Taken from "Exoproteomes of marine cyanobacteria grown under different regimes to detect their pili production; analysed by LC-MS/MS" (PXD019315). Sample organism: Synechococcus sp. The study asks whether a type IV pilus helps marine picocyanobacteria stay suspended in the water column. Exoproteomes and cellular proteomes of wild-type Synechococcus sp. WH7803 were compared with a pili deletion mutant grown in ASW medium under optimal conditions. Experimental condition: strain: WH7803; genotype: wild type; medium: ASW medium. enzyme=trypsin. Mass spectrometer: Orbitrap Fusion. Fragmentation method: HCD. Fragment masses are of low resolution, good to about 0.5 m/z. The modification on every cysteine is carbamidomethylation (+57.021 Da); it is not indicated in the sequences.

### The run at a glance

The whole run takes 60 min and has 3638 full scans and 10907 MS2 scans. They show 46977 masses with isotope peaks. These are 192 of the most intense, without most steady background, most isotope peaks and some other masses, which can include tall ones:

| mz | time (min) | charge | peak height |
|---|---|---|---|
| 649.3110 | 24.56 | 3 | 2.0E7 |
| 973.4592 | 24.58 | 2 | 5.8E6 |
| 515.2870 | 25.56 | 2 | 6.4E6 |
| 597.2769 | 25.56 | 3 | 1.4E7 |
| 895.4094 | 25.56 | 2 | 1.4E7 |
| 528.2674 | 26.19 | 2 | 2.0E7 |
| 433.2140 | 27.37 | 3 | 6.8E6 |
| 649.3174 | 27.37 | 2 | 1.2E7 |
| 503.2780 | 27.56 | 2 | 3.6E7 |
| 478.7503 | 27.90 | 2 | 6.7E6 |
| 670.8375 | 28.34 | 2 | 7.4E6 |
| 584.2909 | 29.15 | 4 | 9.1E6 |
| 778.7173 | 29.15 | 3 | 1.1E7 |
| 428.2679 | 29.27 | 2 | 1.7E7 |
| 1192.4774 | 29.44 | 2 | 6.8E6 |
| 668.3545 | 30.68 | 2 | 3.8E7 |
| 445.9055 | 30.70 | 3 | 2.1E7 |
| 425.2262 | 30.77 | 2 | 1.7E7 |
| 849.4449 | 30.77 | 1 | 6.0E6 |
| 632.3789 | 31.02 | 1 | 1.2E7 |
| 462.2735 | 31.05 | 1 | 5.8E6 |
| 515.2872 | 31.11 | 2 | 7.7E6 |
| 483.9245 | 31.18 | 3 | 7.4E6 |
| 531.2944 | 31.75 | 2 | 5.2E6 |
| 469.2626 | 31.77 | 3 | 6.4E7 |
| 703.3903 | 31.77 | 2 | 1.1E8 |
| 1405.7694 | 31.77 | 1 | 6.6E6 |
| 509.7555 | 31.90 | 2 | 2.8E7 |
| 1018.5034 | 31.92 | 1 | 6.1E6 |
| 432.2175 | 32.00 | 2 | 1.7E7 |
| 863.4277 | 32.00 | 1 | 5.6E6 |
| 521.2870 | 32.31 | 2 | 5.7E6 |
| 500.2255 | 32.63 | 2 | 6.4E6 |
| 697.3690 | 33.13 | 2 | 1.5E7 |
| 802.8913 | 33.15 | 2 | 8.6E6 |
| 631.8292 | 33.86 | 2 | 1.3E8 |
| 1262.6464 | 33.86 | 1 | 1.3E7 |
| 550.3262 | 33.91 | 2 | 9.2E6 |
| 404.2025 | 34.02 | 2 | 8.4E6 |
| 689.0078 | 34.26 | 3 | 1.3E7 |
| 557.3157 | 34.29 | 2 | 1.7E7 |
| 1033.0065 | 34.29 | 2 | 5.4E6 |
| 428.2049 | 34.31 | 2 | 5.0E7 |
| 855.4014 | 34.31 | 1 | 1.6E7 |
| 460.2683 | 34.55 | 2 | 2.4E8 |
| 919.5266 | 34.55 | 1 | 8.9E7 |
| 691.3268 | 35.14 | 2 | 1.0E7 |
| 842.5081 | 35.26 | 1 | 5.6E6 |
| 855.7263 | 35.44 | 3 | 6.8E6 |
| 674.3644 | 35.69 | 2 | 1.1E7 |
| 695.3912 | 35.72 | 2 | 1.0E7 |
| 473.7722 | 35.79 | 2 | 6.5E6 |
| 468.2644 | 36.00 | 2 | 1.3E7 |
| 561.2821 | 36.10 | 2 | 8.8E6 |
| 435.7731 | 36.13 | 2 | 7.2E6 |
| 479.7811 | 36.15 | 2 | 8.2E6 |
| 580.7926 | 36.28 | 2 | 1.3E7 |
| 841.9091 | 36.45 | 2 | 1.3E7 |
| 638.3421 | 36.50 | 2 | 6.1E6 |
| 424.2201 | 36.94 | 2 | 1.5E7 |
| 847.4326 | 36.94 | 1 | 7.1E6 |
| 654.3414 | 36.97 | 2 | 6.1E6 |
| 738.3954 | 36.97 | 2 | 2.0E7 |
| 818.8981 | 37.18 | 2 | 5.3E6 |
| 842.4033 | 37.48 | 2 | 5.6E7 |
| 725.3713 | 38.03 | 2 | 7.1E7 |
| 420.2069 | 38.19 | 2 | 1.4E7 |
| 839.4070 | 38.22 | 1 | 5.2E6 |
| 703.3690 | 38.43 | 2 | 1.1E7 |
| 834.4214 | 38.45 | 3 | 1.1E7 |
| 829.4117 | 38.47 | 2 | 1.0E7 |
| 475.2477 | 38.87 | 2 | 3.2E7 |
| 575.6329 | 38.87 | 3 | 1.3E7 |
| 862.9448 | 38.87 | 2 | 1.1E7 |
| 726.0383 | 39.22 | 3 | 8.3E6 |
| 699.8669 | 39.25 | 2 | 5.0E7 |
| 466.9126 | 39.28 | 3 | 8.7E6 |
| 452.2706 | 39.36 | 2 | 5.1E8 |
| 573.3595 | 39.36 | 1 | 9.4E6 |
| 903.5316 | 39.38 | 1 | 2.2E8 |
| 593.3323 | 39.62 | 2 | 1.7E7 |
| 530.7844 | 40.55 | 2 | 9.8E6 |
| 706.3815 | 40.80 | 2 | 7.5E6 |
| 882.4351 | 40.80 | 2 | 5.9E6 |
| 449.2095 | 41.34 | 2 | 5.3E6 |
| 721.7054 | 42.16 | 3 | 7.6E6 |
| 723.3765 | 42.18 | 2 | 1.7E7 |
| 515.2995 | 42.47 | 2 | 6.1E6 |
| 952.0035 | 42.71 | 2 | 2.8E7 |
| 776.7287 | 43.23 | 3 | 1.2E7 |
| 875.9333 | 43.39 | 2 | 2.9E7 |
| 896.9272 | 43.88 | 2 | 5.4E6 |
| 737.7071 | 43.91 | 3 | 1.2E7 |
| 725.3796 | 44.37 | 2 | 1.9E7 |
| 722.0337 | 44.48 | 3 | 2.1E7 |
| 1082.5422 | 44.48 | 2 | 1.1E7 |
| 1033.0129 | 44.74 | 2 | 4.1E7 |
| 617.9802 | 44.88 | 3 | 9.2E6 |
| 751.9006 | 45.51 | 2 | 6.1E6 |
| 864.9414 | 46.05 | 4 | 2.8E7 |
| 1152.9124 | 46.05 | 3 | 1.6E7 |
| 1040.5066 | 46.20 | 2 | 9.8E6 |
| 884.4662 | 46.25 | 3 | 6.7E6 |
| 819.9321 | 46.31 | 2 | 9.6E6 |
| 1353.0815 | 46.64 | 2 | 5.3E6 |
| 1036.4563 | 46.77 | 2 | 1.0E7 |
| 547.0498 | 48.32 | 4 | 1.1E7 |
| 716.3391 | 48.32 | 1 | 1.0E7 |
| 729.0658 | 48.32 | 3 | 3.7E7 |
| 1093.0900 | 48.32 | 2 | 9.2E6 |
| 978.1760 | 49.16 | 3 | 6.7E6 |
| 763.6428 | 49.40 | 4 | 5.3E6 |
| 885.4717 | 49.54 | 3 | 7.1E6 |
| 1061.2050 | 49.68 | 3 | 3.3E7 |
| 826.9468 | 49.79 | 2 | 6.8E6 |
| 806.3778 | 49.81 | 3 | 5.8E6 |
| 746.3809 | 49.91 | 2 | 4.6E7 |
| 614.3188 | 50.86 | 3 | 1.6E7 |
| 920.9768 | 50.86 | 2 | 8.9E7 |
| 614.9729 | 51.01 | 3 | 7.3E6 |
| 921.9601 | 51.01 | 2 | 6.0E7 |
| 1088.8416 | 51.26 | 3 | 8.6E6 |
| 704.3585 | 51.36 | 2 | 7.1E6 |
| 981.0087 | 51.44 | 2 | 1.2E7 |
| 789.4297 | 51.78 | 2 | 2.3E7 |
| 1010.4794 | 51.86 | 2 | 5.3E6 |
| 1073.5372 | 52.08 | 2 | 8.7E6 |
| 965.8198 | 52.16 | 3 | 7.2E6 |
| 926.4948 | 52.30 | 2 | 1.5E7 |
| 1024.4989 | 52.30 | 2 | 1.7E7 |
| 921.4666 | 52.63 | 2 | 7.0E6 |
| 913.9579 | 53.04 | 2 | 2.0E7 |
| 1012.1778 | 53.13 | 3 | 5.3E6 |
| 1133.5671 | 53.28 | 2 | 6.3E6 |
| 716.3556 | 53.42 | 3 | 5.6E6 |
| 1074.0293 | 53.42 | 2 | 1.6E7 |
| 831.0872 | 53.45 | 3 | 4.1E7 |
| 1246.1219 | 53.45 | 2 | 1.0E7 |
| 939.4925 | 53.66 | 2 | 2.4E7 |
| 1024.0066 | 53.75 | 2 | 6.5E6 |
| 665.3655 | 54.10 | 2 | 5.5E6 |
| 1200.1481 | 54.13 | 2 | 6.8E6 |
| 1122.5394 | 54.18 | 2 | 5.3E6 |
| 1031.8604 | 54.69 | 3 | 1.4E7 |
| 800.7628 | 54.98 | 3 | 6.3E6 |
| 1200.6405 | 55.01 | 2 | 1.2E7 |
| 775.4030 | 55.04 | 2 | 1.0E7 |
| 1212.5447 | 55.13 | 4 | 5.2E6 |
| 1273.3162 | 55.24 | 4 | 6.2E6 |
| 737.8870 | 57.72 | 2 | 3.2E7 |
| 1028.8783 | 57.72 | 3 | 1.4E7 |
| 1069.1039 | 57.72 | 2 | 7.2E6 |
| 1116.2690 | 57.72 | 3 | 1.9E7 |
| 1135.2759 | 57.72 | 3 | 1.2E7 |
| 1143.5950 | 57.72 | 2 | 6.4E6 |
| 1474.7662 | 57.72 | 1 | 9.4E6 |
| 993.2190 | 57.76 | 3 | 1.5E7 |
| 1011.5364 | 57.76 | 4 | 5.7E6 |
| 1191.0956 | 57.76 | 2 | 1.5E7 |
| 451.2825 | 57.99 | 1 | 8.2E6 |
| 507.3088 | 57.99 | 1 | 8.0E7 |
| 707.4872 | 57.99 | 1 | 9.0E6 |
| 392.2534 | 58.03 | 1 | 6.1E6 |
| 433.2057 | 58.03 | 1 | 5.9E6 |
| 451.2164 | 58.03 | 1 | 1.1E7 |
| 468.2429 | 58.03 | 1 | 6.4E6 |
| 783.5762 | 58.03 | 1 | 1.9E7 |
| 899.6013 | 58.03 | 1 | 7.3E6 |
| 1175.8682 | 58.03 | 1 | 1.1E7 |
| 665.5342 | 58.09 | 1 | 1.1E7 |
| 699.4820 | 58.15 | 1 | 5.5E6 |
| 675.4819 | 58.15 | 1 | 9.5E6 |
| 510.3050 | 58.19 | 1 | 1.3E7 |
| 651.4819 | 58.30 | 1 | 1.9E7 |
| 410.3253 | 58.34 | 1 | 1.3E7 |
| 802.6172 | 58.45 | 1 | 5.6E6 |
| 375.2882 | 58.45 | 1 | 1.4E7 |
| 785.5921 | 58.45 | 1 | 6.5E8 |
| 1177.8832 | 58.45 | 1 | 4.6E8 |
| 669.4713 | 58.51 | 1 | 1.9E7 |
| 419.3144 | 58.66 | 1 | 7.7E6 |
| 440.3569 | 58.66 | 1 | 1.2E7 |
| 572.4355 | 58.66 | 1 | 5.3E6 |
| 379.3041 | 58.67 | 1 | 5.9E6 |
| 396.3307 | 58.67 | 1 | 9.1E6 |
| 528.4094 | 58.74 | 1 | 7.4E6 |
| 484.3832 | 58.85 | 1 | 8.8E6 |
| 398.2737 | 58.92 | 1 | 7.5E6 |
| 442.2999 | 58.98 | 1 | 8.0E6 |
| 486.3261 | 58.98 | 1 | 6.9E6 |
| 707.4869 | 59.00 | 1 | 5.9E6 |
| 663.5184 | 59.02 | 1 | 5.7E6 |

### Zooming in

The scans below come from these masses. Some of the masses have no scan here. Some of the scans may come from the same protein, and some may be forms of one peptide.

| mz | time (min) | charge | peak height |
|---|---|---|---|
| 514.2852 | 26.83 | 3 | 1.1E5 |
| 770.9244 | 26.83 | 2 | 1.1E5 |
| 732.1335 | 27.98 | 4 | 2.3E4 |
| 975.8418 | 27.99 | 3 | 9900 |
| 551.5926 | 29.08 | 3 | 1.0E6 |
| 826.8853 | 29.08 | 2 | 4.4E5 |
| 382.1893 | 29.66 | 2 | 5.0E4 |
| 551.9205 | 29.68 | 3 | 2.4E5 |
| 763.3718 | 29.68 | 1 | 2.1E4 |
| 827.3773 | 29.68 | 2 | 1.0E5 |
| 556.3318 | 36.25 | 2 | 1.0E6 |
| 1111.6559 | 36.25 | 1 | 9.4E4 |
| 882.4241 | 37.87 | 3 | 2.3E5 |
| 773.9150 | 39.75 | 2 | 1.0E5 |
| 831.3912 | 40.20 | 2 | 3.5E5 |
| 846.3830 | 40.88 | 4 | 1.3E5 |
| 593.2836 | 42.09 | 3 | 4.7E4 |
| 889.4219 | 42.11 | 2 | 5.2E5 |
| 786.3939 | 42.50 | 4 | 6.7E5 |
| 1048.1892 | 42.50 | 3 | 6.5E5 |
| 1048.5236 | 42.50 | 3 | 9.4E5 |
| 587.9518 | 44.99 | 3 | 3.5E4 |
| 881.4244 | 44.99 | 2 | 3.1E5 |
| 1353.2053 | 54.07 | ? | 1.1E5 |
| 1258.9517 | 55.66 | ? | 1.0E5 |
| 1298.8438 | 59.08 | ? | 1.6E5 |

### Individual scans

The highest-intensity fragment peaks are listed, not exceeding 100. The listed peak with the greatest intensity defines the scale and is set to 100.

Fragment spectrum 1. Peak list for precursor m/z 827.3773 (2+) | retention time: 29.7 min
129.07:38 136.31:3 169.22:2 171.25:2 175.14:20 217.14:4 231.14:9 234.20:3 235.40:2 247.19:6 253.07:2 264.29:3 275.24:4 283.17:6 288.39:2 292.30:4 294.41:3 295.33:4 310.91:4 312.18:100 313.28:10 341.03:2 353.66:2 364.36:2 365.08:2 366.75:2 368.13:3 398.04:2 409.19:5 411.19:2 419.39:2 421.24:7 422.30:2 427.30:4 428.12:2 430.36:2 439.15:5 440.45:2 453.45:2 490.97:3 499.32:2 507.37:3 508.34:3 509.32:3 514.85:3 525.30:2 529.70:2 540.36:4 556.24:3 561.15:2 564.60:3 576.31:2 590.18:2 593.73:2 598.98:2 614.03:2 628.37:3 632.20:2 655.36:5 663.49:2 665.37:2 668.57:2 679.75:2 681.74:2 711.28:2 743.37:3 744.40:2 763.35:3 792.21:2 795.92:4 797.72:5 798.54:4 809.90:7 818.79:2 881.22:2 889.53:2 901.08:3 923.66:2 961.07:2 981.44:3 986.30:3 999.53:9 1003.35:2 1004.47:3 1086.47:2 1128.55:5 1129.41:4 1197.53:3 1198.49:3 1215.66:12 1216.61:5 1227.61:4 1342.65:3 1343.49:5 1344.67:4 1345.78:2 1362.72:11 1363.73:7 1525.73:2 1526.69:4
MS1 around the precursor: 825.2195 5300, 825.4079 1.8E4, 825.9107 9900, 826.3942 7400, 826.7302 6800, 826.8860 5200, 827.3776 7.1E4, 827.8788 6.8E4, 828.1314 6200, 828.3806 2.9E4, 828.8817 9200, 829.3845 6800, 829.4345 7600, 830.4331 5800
Putative peptide: KYFSESDEQIN(+0.98)HR [confident]
Peak annotations: 312.18 y2 | 175.14 y1 | 1215.66 y10 | 1362.72 y11 | 999.53 y8 | 1363.73 y11+i | 421.24 b3-H2O | 409.19 y3-H2O | 655.36 b5 | 1216.61 y10+i | 439.15 b3 | 1128.55 y9 | 540.36 y4 | 292.30 b2 | 275.24 b2-NH3 | 1227.61 b10 | 1129.41 y9+i | 427.30 y3 | 1342.65 b11 | 981.44 y8-H2O | 508.34 b4-H2O | 1198.49 y10-NH3 | 264.29 a2 | 136.31 Y immonium | 1197.53 y10-H2O | 1525.73 y12 | 411.19 a3

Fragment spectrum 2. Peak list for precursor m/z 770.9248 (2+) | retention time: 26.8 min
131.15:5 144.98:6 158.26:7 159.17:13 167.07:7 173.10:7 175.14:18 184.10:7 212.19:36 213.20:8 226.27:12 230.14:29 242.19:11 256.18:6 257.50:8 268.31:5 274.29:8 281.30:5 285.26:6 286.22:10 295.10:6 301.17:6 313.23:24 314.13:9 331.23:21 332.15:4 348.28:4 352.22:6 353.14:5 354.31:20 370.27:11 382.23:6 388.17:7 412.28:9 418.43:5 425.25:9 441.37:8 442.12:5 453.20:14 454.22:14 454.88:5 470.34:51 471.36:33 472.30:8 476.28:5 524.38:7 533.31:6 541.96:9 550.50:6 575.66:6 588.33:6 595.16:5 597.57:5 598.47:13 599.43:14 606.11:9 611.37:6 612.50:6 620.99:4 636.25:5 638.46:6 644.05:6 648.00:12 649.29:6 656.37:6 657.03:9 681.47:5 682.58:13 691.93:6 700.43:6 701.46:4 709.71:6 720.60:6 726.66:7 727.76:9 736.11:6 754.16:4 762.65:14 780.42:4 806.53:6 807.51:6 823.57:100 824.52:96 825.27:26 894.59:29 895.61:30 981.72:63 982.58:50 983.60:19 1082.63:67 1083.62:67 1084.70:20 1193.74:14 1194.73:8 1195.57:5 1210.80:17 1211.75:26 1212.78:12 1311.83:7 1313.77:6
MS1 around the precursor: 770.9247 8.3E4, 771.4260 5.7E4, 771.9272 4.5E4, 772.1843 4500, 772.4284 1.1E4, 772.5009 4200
Putative peptide: ASATQTSAPQKPVVR [confident]
Peak annotations: 823.57 y7 | 1082.63 y10 | 981.72 y9 | 470.34 y4 | 982.58 y9+i | 212.19 b3-H2O | 230.14 b3 | 894.59 y8 | 313.23 b4-H2O | 331.23 b4 | 175.14 y1 | 1210.80 y11 | 1193.74 y11-NH3 | 159.17 b2 | 598.47 y5 | 541.96 y10^2 | 412.28 y7^2 | 606.11 y11^2 | 441.37 b5-H2O | 274.29 y2 | 1194.73 y11-NH3+i | 1311.83 y12 | 656.37 y12^2 | 256.18 y2-H2O | 806.53 y7-NH3 | 691.93 y13^2 | 700.43 b8-H2O | 131.15 a2

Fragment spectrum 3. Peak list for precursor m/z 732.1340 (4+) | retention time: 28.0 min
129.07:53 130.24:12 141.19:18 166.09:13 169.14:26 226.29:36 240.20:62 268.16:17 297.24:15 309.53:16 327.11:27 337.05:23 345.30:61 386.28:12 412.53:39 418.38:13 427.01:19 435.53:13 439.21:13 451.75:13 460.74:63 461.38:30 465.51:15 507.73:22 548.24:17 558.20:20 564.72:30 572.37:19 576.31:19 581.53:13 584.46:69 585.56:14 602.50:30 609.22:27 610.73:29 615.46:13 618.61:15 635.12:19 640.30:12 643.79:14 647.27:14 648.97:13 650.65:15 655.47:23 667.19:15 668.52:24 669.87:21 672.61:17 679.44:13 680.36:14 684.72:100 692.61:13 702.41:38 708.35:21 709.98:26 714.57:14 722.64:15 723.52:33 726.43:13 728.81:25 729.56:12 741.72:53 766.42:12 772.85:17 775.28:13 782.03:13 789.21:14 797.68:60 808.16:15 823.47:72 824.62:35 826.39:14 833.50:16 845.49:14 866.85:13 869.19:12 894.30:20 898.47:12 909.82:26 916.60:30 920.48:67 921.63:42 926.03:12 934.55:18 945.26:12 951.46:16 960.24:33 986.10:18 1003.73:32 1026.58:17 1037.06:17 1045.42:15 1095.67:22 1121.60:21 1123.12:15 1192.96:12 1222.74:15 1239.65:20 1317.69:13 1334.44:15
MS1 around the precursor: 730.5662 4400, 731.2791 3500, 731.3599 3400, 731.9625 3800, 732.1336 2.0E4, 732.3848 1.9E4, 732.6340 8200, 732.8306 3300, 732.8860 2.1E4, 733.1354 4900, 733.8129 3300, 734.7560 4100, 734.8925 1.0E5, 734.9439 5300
Putative peptide: KAGSGSNSPARPEQPKPAASSPPAAPAAPTK [confident]
Peak annotations: 684.72 b14^2 or y21-H2O^3 | 823.47 y9 | 584.46 y6 | 920.48 y10 | 460.74 y10^2 | 240.20 b3-NH3 | 345.30 y3 | 129.07 b3^2 or y1-H2O | 921.63 y10+i | 412.53 y9^2 | 824.62 y9+i | 960.24 b20^2 | 1003.73 b21^2 | 602.50 b7 | 916.60 b19^2 | 655.47 y7 | 1239.65 b13 | 845.49 b17^2 | 585.56 y6+i | 726.43 y8

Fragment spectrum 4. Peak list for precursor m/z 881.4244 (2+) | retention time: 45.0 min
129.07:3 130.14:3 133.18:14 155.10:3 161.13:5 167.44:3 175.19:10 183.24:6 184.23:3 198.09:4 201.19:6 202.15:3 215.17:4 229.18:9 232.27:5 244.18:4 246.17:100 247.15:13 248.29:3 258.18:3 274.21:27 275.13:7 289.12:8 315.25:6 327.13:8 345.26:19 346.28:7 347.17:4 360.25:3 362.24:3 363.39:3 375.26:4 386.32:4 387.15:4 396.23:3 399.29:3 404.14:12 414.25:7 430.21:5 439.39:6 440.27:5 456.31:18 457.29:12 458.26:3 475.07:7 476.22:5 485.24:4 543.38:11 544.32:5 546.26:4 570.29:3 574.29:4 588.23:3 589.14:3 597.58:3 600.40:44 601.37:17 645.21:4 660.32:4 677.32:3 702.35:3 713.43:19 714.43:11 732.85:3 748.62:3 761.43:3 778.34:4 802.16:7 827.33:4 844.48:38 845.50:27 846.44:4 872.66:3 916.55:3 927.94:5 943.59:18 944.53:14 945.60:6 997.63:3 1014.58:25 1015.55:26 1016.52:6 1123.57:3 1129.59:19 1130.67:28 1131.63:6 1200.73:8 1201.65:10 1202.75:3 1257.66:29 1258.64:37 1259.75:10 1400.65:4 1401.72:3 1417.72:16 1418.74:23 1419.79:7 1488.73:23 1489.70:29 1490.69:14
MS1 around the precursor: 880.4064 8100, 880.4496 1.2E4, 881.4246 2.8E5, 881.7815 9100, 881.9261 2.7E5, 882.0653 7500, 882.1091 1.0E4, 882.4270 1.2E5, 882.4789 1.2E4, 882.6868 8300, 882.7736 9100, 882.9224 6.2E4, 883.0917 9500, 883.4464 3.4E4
Putative peptide: CIACGADAVMIGSPIAR [fairly confident]; or CLACGADAVMIGSPIAR [doubtful]
Peak annotations (first sequence): 246.17 y2 or a2 | 600.40 y6 | 844.48 y8 | 1257.66 y13 | 274.21 b2 | 845.50 y8+i | 1014.58 y10 | 1488.73 y15 | 1129.59 y11 | 713.43 y7 | 345.26 b3 | 456.31 y4 | 943.59 y9 | 601.37 y6+i | 1417.72 y14 | 133.18 a1 | 543.38 y5 | 714.43 y7+i | 175.19 y1 | 1201.65 b12-H2O | 229.18 y2-NH3 | 1200.73 y12 | 327.13 b3-H2O | 1400.65 y14-NH3 | 1202.75 b12-H2O+i | 1401.72 y14-NH3+i | 997.63 y10-NH3

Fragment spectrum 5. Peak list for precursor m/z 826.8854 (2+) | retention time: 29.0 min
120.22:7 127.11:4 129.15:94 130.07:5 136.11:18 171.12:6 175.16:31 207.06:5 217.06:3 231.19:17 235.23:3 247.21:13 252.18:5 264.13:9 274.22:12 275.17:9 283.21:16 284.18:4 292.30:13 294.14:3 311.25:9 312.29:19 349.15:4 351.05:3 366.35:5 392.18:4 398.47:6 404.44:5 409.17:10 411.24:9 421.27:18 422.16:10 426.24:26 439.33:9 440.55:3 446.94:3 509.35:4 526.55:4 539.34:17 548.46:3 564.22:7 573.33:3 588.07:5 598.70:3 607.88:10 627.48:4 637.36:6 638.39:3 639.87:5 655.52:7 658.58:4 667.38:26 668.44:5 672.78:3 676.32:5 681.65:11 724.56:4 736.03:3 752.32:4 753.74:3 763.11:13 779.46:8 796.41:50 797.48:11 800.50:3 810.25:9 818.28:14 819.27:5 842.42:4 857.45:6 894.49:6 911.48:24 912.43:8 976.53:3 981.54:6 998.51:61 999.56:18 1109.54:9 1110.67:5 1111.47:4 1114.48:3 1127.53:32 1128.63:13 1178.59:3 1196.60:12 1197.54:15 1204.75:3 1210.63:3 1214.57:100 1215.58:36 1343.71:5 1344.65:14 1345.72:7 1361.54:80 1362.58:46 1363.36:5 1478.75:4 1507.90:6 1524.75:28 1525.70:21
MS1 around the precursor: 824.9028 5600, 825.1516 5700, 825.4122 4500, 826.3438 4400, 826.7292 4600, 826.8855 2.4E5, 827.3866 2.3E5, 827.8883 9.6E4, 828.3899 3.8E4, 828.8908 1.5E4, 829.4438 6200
Compared with scan 1, this peptide measures about 0.98 Da lighter. Recurring here: scan 1's b2, b3, y1 and y2.
Putative peptide: KYFSESDEQINHR [confident]
Peak annotations: 1214.57 y10 | 1361.54 y11 | 998.51 y8 | 796.41 y6 | 1362.58 y11+i | 1215.58 y10+i | 1127.53 y9 | 175.16 y1 | 1524.75 y12 | 426.24 y3 | 667.38 y5 | 911.48 y7 | 1525.70 y12+i | 312.29 y2 | 999.56 y8+i | 136.11 Y immonium | 421.27 b3-H2O | 539.34 y4 | 1197.54 y10-NH3 | 1344.65 y11-NH3 | 292.30 b2 | 763.11 y12^2 | 1128.63 y9+i | 274.22 b2-H2O | 1196.60 y10-H2O | 797.48 y6+i | 681.65 y11^2 | 409.17 y3-NH3 | 607.88 y10^2 | 411.24 a3 | 264.13 a2 | 1109.54 y9-H2O | 439.33 b3 | 912.43 y7+i | 779.46 y6-NH3 | 120.22 F immonium | 1345.72 y11-NH3+i | 894.49 y7-NH3 | 857.45 b7 | 637.36 b5-H2O | 981.54 y8-NH3 | 1110.67 y9-H2O+i | 1343.71 y11-H2O | 668.44 y5+i | 509.35 b4-NH3 | 627.48 a5 | 1478.75 b12 | 1114.48 b9 | 294.14 y2-H2O | 1210.63 b10-NH3

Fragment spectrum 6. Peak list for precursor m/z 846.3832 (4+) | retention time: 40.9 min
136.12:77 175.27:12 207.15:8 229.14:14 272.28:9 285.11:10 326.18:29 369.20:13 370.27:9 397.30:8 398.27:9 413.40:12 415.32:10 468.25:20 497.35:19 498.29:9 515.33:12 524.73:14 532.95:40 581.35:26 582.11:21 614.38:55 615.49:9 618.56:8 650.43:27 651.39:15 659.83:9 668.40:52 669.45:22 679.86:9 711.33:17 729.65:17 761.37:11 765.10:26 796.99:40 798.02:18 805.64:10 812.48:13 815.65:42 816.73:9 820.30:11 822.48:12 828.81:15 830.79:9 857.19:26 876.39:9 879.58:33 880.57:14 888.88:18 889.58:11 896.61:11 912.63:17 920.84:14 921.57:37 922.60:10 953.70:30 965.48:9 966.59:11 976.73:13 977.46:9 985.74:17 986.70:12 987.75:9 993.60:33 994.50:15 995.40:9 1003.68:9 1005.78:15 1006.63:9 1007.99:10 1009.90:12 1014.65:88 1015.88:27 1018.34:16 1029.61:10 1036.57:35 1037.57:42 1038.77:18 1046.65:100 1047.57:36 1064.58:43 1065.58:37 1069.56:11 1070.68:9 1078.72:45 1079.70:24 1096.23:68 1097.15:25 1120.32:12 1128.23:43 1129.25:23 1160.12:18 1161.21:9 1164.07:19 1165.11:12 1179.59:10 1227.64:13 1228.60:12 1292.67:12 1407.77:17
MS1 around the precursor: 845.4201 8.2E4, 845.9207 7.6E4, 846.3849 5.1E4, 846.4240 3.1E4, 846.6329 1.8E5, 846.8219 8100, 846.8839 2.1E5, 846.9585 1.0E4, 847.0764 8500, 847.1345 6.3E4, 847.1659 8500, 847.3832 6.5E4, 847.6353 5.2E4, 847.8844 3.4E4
Putative peptide: RPDVISPGGNAYGEEM(+15.99)TATCLRDM(+15.99)DYYLR [confident]
Peak annotations: 1046.65 b11-H2O | 136.12 Y immonium | 614.38 y4 | 668.40 b6 | 1078.72 y17^2 | 1064.58 b11 | 796.99 y12^2 | 532.95 b11^2 | 1065.58 b11+i | 1047.57 b11-H2O+i | 1036.57 a11 | 879.58 b9 | 993.60 b10 | 650.43 b6-H2O | 581.35 b5 | 669.45 b6+i | 468.25 b4 | 497.35 b10^2 | 1160.12 y18^2 | 985.74 y15^2 | 994.50 b10+i | 920.84 y14^2 | 880.57 b9+i | 369.20 b3 | 1227.64 b12 | 175.27 y1 | 1228.60 b12+i | 822.48 b8 | 761.37 y11^2 | 615.49 y4+i | 876.39 y6

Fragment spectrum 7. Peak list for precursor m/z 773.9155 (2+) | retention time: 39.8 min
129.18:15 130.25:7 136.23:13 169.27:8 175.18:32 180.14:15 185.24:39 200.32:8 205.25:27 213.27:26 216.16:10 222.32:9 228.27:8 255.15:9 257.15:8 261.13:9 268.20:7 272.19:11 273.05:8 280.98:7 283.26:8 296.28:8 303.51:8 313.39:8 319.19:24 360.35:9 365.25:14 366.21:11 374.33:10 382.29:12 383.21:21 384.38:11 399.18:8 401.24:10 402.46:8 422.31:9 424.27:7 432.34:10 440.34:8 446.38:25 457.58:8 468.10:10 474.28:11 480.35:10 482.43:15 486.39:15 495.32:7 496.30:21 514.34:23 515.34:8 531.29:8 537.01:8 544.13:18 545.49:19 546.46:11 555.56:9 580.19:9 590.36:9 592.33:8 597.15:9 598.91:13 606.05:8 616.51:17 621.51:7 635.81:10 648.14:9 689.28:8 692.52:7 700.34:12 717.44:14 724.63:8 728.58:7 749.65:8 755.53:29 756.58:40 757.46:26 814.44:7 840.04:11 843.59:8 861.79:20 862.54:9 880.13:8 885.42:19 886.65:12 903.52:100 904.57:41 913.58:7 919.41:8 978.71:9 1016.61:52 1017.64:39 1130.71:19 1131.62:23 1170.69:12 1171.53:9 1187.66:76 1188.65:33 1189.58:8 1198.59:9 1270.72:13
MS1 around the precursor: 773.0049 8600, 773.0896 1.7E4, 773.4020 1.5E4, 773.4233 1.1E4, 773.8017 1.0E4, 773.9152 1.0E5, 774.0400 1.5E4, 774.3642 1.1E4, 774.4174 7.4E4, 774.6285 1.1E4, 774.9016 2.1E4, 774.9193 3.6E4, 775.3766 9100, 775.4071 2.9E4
Putative peptide: VLM(+15.99)GNLEGTAVTAVR [confident]
Peak annotations: 903.52 y9 | 1187.66 y12 | 1016.61 y10 | 904.57 y9+i | 185.24 a2 | 1017.64 y10+i | 1188.65 y12+i | 175.18 y1 | 755.53 b7-H2O | 213.27 b2 | 446.38 y4 | 514.34 b5-NH3 | 1130.71 y11 | 545.49 y5 | 616.51 y6 | 717.44 y7 | 1170.69 y12-NH3 | 360.35 b3 | 1171.53 y12-NH3+i | 724.63 y14^2 | 515.34 b5-NH3+i | 531.29 b5 | 399.18 b4-H2O | 913.58 b9-H2O

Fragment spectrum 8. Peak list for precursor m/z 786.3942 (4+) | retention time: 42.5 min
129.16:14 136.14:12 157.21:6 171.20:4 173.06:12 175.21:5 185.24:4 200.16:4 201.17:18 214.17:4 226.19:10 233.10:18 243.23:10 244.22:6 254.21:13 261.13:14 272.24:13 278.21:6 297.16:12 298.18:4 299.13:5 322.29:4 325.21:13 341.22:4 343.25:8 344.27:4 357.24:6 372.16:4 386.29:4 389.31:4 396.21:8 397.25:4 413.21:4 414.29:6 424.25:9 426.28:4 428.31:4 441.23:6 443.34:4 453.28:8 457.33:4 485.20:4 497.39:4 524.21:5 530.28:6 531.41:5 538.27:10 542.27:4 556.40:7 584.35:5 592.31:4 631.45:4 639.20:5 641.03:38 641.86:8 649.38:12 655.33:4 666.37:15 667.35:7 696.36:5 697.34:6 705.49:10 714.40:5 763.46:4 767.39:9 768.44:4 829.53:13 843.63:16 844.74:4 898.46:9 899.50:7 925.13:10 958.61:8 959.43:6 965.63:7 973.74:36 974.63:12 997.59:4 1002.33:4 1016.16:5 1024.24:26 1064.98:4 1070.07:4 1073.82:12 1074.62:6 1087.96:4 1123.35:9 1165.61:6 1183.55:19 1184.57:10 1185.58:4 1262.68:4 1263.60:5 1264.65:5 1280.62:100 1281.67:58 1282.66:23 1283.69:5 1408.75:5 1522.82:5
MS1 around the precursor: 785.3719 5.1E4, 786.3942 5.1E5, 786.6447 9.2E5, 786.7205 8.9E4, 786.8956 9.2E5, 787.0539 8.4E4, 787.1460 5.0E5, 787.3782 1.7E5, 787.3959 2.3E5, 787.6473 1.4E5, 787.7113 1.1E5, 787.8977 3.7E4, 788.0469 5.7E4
Putative peptide: EAAAAGADGALVVTPYYNKPPQEGLEAHFR [confident]
Peak annotations: 1280.62 y11 | 1281.67 y11+i | 641.03 y11^2 | 973.74 y16^2 | 1024.24 y17^2 | 1183.55 y10 | 201.17 b2 | 843.63 y14^2 | 829.53 y7 | 325.21 b4-H2O | 272.24 b3 | 254.21 b3-H2O | 649.38 y16^3 | 1073.82 y18^2 | 136.14 Y immonium | 925.13 y15^2 | 1184.57 y10+i | 767.39 b10-H2O | 1123.35 y19^2 | 898.46 b11 | 396.21 b5-H2O | 453.28 b6-H2O | 958.61 y8 | 343.25 b4 | 530.28 y4 | 414.29 b5 | 157.21 y1-H2O | 959.43 y8+i | 1165.61 y10-H2O | 696.36 b9-H2O | 175.21 y1 | 1522.82 y13 | 1408.75 y12 | 714.40 b9 | 542.27 b7 | 443.34 a6 | 322.29 y2 | 768.44 b10-H2O+i | 1262.68 y11-H2O | 997.59 b12

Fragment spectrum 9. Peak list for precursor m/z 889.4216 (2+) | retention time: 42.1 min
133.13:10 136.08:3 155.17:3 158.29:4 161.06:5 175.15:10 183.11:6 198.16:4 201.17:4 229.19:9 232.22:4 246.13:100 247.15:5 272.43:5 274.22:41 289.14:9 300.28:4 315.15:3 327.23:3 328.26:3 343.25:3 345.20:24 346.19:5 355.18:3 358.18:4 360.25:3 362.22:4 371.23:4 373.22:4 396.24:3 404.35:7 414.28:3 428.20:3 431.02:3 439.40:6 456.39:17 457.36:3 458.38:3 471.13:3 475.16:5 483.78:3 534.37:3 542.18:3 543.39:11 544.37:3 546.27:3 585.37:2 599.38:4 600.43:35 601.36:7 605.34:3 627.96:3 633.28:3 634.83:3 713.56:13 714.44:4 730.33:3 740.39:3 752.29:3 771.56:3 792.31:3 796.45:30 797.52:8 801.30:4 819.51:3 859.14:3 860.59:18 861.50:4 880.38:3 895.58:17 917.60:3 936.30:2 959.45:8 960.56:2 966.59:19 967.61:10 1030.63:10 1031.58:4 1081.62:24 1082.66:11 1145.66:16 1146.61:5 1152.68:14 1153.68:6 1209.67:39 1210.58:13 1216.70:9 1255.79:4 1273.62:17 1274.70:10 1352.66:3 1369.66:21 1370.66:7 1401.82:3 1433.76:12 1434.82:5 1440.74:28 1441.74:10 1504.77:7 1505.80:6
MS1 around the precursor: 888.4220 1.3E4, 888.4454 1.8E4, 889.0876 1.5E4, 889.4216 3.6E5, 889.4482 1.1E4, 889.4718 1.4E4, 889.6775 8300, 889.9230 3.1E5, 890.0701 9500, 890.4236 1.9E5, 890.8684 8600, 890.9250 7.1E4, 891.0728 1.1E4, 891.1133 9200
Against scan 4, this peptide measures about 15.99 Da heavier. Shared peaks include that scan's b2, b3, y1, y4, y5, y6 and y7. Shifted by that mass: scan 4's y8 to 860.59, y10 to 1030.63, y11 to 1145.66, y12 to 1216.70, y13 to 1273.62.
Putative peptide: CIACGADAVM(+15.99)IGSPIAR [fairly confident]; or CLACGADAVM(+15.99)IGSPIAR [doubtful]
Peak annotations (first sequence): 246.13 y2 or a2 | 274.22 b2 | 600.43 y6 | 345.20 b3 | 860.59 y8 | 1273.62 y13 | 456.39 y4 | 1145.66 y11 | 713.56 y7 | 1433.76 y14 | 543.39 y5 | 1030.63 y10 | 1274.70 y13+i | 133.13 a1 | 175.15 y1 | 229.19 y2-NH3 | 1216.70 y12 | 601.36 y6+i | 439.40 y4-NH3 | 1146.61 y11+i | 1434.82 y14+i | 861.50 y8+i | 1255.79 y13-H2O | 714.44 y7+i | 1031.58 y10+i | 801.30 b8-H2O | 534.37 a5 | 605.34 a6 | 730.33 b7-H2O | 327.23 b3-H2O | 819.51 b8 | 457.36 y4+i | 633.28 b6

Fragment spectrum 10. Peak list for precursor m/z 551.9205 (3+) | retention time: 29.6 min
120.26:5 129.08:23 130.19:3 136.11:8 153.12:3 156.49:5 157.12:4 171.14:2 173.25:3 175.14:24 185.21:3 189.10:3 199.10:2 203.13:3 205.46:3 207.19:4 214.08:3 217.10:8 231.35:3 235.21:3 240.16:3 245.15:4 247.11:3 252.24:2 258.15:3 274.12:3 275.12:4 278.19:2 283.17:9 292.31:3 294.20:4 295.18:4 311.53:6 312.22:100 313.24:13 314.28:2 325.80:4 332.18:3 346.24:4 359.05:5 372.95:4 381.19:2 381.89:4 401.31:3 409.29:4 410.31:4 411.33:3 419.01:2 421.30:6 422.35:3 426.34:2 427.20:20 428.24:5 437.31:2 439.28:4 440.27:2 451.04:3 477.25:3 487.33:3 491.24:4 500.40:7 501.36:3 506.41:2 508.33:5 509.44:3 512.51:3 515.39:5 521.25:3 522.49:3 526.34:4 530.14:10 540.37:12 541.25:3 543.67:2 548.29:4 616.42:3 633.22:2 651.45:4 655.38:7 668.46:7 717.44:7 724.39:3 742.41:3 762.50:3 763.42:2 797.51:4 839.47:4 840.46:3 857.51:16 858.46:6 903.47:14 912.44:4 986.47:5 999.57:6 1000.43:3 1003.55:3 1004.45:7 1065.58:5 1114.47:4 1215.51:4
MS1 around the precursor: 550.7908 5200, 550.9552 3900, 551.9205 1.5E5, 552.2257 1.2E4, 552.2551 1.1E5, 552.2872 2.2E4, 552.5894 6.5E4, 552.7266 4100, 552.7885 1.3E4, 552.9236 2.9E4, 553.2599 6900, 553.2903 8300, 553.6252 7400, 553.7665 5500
Same neutral mass as scan 1, in a different charge state and at about the same time. Recurring here: scan 1's b3, b5, y1, y2, y3, y4, y8 and y10.
Putative peptide: KYFSESDEQIN(+0.98)HR [confident]
Peak annotations: 312.22 y2 | 175.14 y1 | 427.20 y3 | 857.51 b7 | 540.37 y4 | 136.11 Y immonium | 655.38 b5 | 668.46 y5 | 421.30 b3-H2O | 999.57 y8 | 858.46 b7+i | 508.33 b4-H2O | 986.47 b8 | 428.24 y3+i | 1215.51 y10 | 409.29 y3-H2O | 1114.47 b9 | 912.44 y7 | 439.28 b3 | 526.34 b4 | 294.20 y2-H2O | 797.51 y6 | 742.41 b6 | 292.31 b2 | 541.25 y4+i | 1000.43 y8+i

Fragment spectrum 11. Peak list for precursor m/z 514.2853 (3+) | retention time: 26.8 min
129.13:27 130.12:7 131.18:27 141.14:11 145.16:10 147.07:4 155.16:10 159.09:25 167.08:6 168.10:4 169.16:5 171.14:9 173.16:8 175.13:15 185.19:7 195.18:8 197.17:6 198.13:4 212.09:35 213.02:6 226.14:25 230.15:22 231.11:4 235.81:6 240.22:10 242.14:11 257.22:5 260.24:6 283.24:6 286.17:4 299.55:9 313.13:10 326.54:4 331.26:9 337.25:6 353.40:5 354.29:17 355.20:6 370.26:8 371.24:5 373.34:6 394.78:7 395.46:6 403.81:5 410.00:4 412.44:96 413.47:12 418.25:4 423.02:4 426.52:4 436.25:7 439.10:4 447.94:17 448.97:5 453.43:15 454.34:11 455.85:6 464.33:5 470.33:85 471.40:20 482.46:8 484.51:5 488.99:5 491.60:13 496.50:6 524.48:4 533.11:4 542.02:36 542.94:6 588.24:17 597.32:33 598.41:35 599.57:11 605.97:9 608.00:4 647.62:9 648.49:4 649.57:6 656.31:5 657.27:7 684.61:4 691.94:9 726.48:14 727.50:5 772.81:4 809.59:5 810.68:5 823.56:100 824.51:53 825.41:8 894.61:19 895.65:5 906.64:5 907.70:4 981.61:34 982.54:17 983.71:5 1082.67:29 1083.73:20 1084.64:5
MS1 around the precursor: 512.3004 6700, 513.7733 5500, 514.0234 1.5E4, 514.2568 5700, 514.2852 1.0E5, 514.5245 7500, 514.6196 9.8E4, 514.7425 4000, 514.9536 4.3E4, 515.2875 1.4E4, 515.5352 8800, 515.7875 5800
Same neutral mass as scan 2, in a different charge state and at about the same time. The peaks in common include scan 2's y7, y7^2, y8, y9, y10, y10^2, y11^2 and y13^2.
Putative peptide: ASATQTSAPQKPVVR [confident]
Peak annotations: 823.56 y7 | 412.44 y7^2 | 470.33 y4 | 824.51 y7+i | 542.02 y10^2 | 212.09 b3-H2O | 598.41 y5 | 981.61 y9 | 1082.67 y10 | 131.18 a2 | 159.09 b2 | 230.15 b3 | 471.40 y4+i | 1083.73 y10+i | 894.61 y8 | 982.54 y9+i | 447.94 y8^2 | 175.13 y1 | 726.48 y6 | 491.60 y9^2 | 141.14 b2-H2O | 599.57 y5+i | 313.13 b4-H2O | 647.62 y12-H2O^2 | 331.26 b4 | 691.94 y13^2 | 605.97 y11^2 | 373.34 y3 | 727.50 y6+i | 895.65 y8+i | 257.22 y2-NH3

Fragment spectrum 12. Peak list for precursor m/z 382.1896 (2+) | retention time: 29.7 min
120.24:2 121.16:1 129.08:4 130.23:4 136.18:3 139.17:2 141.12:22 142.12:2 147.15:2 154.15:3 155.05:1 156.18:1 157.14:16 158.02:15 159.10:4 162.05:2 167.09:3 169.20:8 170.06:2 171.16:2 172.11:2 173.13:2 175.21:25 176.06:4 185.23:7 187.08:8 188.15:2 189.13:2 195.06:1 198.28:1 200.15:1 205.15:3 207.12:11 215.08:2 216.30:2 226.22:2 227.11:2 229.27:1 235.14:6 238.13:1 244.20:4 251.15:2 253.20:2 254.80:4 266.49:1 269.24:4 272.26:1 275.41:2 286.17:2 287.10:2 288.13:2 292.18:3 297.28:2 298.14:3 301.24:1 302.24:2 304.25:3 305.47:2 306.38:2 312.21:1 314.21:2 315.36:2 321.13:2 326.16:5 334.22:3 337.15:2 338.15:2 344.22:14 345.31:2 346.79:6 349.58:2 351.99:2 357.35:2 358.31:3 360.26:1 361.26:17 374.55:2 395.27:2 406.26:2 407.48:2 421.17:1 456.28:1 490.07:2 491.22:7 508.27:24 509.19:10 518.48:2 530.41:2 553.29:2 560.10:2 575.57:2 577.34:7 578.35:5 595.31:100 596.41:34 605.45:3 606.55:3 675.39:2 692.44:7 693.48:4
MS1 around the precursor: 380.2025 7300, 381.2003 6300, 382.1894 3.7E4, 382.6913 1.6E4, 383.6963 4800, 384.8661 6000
Putative peptide: APSFGER [fairly confident]
Peak annotations: 595.31 y5 | 596.41 y5+i | 175.21 y1 | 508.27 y4 | 141.12 a2 | 361.26 y3 | 157.14 y1-H2O | 344.22 y3-NH3 | 509.19 y4+i | 169.20 b2 | 577.34 y5-H2O | 692.44 y6 | 693.48 y6+i | 304.25 y2 | 286.17 y2-H2O

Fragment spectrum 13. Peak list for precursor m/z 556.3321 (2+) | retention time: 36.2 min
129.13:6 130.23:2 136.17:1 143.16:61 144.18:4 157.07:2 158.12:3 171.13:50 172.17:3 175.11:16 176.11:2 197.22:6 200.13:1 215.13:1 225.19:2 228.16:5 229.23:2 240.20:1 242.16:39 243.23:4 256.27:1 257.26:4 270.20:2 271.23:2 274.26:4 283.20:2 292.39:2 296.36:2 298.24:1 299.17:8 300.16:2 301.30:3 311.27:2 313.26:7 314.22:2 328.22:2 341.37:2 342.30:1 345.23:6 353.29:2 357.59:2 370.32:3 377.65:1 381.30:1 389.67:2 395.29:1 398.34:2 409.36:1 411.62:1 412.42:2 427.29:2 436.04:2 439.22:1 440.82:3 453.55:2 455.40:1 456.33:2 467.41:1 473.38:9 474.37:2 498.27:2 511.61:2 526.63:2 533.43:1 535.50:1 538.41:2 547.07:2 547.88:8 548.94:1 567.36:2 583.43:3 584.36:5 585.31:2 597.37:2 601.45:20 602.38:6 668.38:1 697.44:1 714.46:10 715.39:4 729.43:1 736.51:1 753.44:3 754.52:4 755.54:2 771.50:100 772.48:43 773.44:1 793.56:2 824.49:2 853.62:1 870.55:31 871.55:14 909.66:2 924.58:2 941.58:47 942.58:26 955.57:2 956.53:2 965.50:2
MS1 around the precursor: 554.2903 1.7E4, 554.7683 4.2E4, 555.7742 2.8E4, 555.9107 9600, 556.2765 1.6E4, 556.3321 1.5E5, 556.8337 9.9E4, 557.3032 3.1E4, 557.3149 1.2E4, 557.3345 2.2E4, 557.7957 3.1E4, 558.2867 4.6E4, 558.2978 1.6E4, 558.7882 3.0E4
Putative peptide: AVAVGLQQAVR [confident]
Peak annotations: 771.50 y7 | 143.16 a2 | 171.13 b2 | 941.58 y9 | 772.48 y7+i | 242.16 b3 | 870.55 y8 | 942.58 y9+i | 601.45 y5 | 175.11 y1 | 871.55 y8+i | 714.46 y6 | 473.38 y4 | 313.26 a4 | 602.38 y5+i | 345.23 y3 | 584.36 y5-NH3 | 274.26 y2 | 754.52 y7-NH3 | 715.39 y6+i | 257.26 y2-NH3 | 753.44 y7-H2O | 301.30 y5^2 | 158.12 y1-NH3 | 370.32 a5 | 755.54 y7-NH3+i | 398.34 b5 | 456.33 y4-NH3 | 157.07 y1-H2O | 341.37 b4 | 328.22 y3-NH3 | 585.31 y5-NH3+i | 474.37 y4+i

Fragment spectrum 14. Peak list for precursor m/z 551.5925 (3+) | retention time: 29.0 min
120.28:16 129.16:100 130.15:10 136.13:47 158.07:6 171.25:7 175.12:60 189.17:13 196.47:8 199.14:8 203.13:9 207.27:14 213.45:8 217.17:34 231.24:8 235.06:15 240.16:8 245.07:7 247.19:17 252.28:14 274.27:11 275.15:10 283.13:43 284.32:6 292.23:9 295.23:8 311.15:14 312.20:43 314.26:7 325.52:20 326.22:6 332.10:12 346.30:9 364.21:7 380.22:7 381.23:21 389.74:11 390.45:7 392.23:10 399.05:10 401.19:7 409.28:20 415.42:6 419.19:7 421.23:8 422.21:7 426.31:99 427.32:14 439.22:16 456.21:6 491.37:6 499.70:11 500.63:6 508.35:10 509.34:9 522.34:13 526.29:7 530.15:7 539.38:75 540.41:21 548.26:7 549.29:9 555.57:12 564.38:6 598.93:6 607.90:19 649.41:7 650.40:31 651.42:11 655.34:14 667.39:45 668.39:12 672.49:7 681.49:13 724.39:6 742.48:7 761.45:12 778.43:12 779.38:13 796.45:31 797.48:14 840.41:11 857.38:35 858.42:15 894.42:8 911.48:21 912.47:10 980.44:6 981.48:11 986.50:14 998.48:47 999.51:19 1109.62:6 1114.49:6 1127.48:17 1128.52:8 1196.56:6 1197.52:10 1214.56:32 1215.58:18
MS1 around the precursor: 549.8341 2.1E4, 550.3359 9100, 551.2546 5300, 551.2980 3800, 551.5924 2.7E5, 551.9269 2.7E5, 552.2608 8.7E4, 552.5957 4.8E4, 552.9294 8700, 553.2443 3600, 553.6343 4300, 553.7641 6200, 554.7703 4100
The same neutral mass as scan 5, in a different charge state and at about the same time. Shared peaks include scan 5's y5, y6, y7, y8, y9, y10, y10^2 and y11^2.
Putative peptide: KYFSESDEQINHR [confident]
Peak annotations: 426.31 y3 | 539.38 y4 | 175.12 y1 | 136.13 Y immonium | 998.48 y8 | 667.39 y5 | 312.20 y2 | 857.38 b7 | 1214.56 y10 | 650.40 y5-NH3 | 796.45 y6 | 540.41 y4+i | 911.48 y7 | 999.51 y8+i | 607.90 y10^2 | 1215.58 y10+i | 1127.48 y9 | 439.22 b3 | 858.42 b7+i | 427.32 y3+i | 986.50 b8 | 655.34 b5 | 797.48 y6+i | 522.34 y4-NH3 | 681.49 y11^2 | 779.38 y6-NH3 | 668.39 y5+i | 778.43 y6-H2O | 389.74 y6-H2O^2 | 499.70 y8^2 | 651.42 y5-NH3+i | 981.48 y8-NH3 | 274.27 b2-H2O | 1197.52 y10-NH3 | 912.47 y7+i | 508.35 b4-H2O | 399.05 y6^2 | 292.23 b2 | 421.23 b3-H2O | 1128.52 y9+i | 295.23 y2-NH3 | 894.42 y7-NH3 | 672.49 y11-H2O^2 | 742.48 b6 | 526.29 b4 | 649.41 y5-H2O | 1109.62 y9-H2O | 598.93 y10-H2O^2 | 564.38 y9^2 | 980.44 y8-H2O | 724.39 b6-H2O | 1196.56 y10-H2O | 456.21 y7^2 | 1114.49 b9 | 158.07 y1-NH3

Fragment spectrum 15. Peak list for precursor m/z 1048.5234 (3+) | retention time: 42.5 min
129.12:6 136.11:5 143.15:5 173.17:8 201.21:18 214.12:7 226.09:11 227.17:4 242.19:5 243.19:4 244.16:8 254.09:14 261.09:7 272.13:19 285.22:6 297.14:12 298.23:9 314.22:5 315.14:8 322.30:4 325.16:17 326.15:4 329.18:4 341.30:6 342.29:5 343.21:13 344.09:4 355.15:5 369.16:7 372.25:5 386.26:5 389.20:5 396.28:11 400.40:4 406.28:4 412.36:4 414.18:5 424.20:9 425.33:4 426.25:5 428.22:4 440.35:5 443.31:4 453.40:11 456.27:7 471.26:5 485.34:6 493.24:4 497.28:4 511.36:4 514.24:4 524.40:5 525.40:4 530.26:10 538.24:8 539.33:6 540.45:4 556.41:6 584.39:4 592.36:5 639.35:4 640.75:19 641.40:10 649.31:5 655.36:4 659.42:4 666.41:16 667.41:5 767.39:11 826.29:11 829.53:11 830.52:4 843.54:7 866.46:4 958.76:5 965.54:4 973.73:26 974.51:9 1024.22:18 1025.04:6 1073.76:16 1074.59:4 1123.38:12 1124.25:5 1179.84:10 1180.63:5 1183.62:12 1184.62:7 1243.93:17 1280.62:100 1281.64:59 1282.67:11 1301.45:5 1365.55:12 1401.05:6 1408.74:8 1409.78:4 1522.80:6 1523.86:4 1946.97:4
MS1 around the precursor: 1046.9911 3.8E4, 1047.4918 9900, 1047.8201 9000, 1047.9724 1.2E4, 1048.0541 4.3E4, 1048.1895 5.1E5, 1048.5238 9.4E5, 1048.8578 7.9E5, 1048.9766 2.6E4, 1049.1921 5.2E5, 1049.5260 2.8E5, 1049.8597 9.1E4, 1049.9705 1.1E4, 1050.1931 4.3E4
Putative peptide: EAAAAGADGALVVTPYYNKPPQEGLEAHFR with an M+1 precursor [confident]
Peak annotations: 1280.62 y11 | 1281.64 y11+i | 973.73 y16^2 | 272.13 b3 | 640.75 y11^2 | 1024.22 y17^2 | 201.21 b2 | 1243.93 y22^2 | 325.16 b4-H2O | 1073.76 y18^2 | 254.09 b3-H2O | 343.21 b4 | 1123.38 y19^2 | 1183.62 y10 | 1365.55 y25^2 | 396.28 b5-H2O | 767.39 b10-H2O | 829.53 y7 | 1179.84 y20^2 | 530.26 y4 | 315.14 a4 | 244.16 a3 | 173.17 a2 | 1408.74 y12 | 843.54 y14^2 | 1184.62 y10+i | 1522.80 y13 | 592.36 y10^2 | 386.26 a5 | 136.11 Y immonium | 414.18 b5 | 471.26 b6 | 322.30 y2 | 659.42 y5 | 443.31 a6 | 1409.78 y12+i | 830.52 y7+i | 1523.86 y13+i

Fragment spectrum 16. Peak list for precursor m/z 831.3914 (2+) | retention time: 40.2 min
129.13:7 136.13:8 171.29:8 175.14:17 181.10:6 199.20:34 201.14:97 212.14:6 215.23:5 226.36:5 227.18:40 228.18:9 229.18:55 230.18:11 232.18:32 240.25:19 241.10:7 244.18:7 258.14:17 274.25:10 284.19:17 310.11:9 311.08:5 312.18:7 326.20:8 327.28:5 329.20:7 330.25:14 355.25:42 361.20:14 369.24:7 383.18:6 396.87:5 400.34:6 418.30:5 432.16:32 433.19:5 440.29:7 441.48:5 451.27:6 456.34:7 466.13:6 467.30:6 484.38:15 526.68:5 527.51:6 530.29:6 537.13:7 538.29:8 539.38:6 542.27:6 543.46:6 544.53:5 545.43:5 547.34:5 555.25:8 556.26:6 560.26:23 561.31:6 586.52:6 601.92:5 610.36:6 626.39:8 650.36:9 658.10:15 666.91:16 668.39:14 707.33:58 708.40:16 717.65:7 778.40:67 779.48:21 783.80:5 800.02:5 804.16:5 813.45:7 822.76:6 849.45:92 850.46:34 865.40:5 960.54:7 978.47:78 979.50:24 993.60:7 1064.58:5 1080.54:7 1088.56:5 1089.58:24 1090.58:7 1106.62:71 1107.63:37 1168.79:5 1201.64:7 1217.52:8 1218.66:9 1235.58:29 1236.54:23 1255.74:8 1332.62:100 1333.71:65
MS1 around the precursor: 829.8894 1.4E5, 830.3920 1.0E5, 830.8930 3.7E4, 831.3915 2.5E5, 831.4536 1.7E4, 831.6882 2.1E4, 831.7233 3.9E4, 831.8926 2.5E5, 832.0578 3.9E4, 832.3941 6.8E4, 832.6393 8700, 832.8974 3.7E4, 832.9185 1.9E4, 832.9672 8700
Putative peptide: DLTPEQEAAFQAEGR [confident]
Peak annotations: 1332.62 y12 | 201.14 a2 | 849.45 y8 | 978.47 y9 | 1106.62 y10 | 778.40 y7 | 1333.71 y12+i | 707.33 y6 | 229.18 b2 | 1107.63 y10+i | 850.46 y8+i | 432.16 y4 | 232.18 y2 | 1235.58 y11 | 979.50 y9+i | 1089.58 y10-NH3 | 560.26 y5 | 1236.54 y11+i | 779.48 y7+i | 175.14 y1 | 708.40 y6+i | 666.91 y12^2 | 330.25 b3 | 361.20 y3 | 538.29 b5-H2O | 1217.52 y11-H2O | 1090.58 y10-NH3+i | 813.45 b7 | 312.18 b3-H2O | 960.54 y9-H2O | 542.27 y5-H2O | 561.31 y5+i | 556.26 b5 | 1088.56 y10-H2O | 433.19 y4+i

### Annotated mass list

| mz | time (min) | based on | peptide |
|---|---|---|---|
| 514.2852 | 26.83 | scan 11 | ASATQTSAPQKPVVR |
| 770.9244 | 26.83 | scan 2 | ASATQTSAPQKPVVR |
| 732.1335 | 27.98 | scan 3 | KAGSGSNSPARPEQPKPAASSPPAAPAAPTK |
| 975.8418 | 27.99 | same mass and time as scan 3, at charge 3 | KAGSGSNSPARPEQPKPAASSPPAAPAAPTK |
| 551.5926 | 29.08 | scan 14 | KYFSESDEQINHR |
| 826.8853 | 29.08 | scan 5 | KYFSESDEQINHR |
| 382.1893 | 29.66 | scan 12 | APSFGER |
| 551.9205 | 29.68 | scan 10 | KYFSESDEQIN(+0.98)HR |
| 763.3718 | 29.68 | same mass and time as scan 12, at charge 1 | APSFGER |
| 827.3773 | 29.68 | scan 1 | KYFSESDEQIN(+0.98)HR |
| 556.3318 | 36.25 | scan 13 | AVAVGLQQAVR |
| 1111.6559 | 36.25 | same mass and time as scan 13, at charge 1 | AVAVGLQQAVR |
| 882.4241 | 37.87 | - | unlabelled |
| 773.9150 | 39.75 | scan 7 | VLM(+15.99)GNLEGTAVTAVR |
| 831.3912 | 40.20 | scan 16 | DLTPEQEAAFQAEGR |
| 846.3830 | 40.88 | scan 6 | RPDVISPGGNAYGEEM(+15.99)TATCLRDM(+15.99)DYYLR |
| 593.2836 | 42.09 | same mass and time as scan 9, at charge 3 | CIACGADAVM(+15.99)IGSPIAR |
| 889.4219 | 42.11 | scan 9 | CIACGADAVM(+15.99)IGSPIAR |
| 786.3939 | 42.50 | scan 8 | EAAAAGADGALVVTPYYNKPPQEGLEAHFR |
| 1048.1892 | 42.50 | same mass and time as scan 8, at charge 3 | EAAAAGADGALVVTPYYNKPPQEGLEAHFR |
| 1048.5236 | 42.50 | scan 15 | EAAAAGADGALVVTPYYNKPPQEGLEAHFR with an M+1 precursor |
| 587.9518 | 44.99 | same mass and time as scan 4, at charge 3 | CIACGADAVMIGSPIAR |
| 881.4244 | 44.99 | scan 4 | CIACGADAVMIGSPIAR |
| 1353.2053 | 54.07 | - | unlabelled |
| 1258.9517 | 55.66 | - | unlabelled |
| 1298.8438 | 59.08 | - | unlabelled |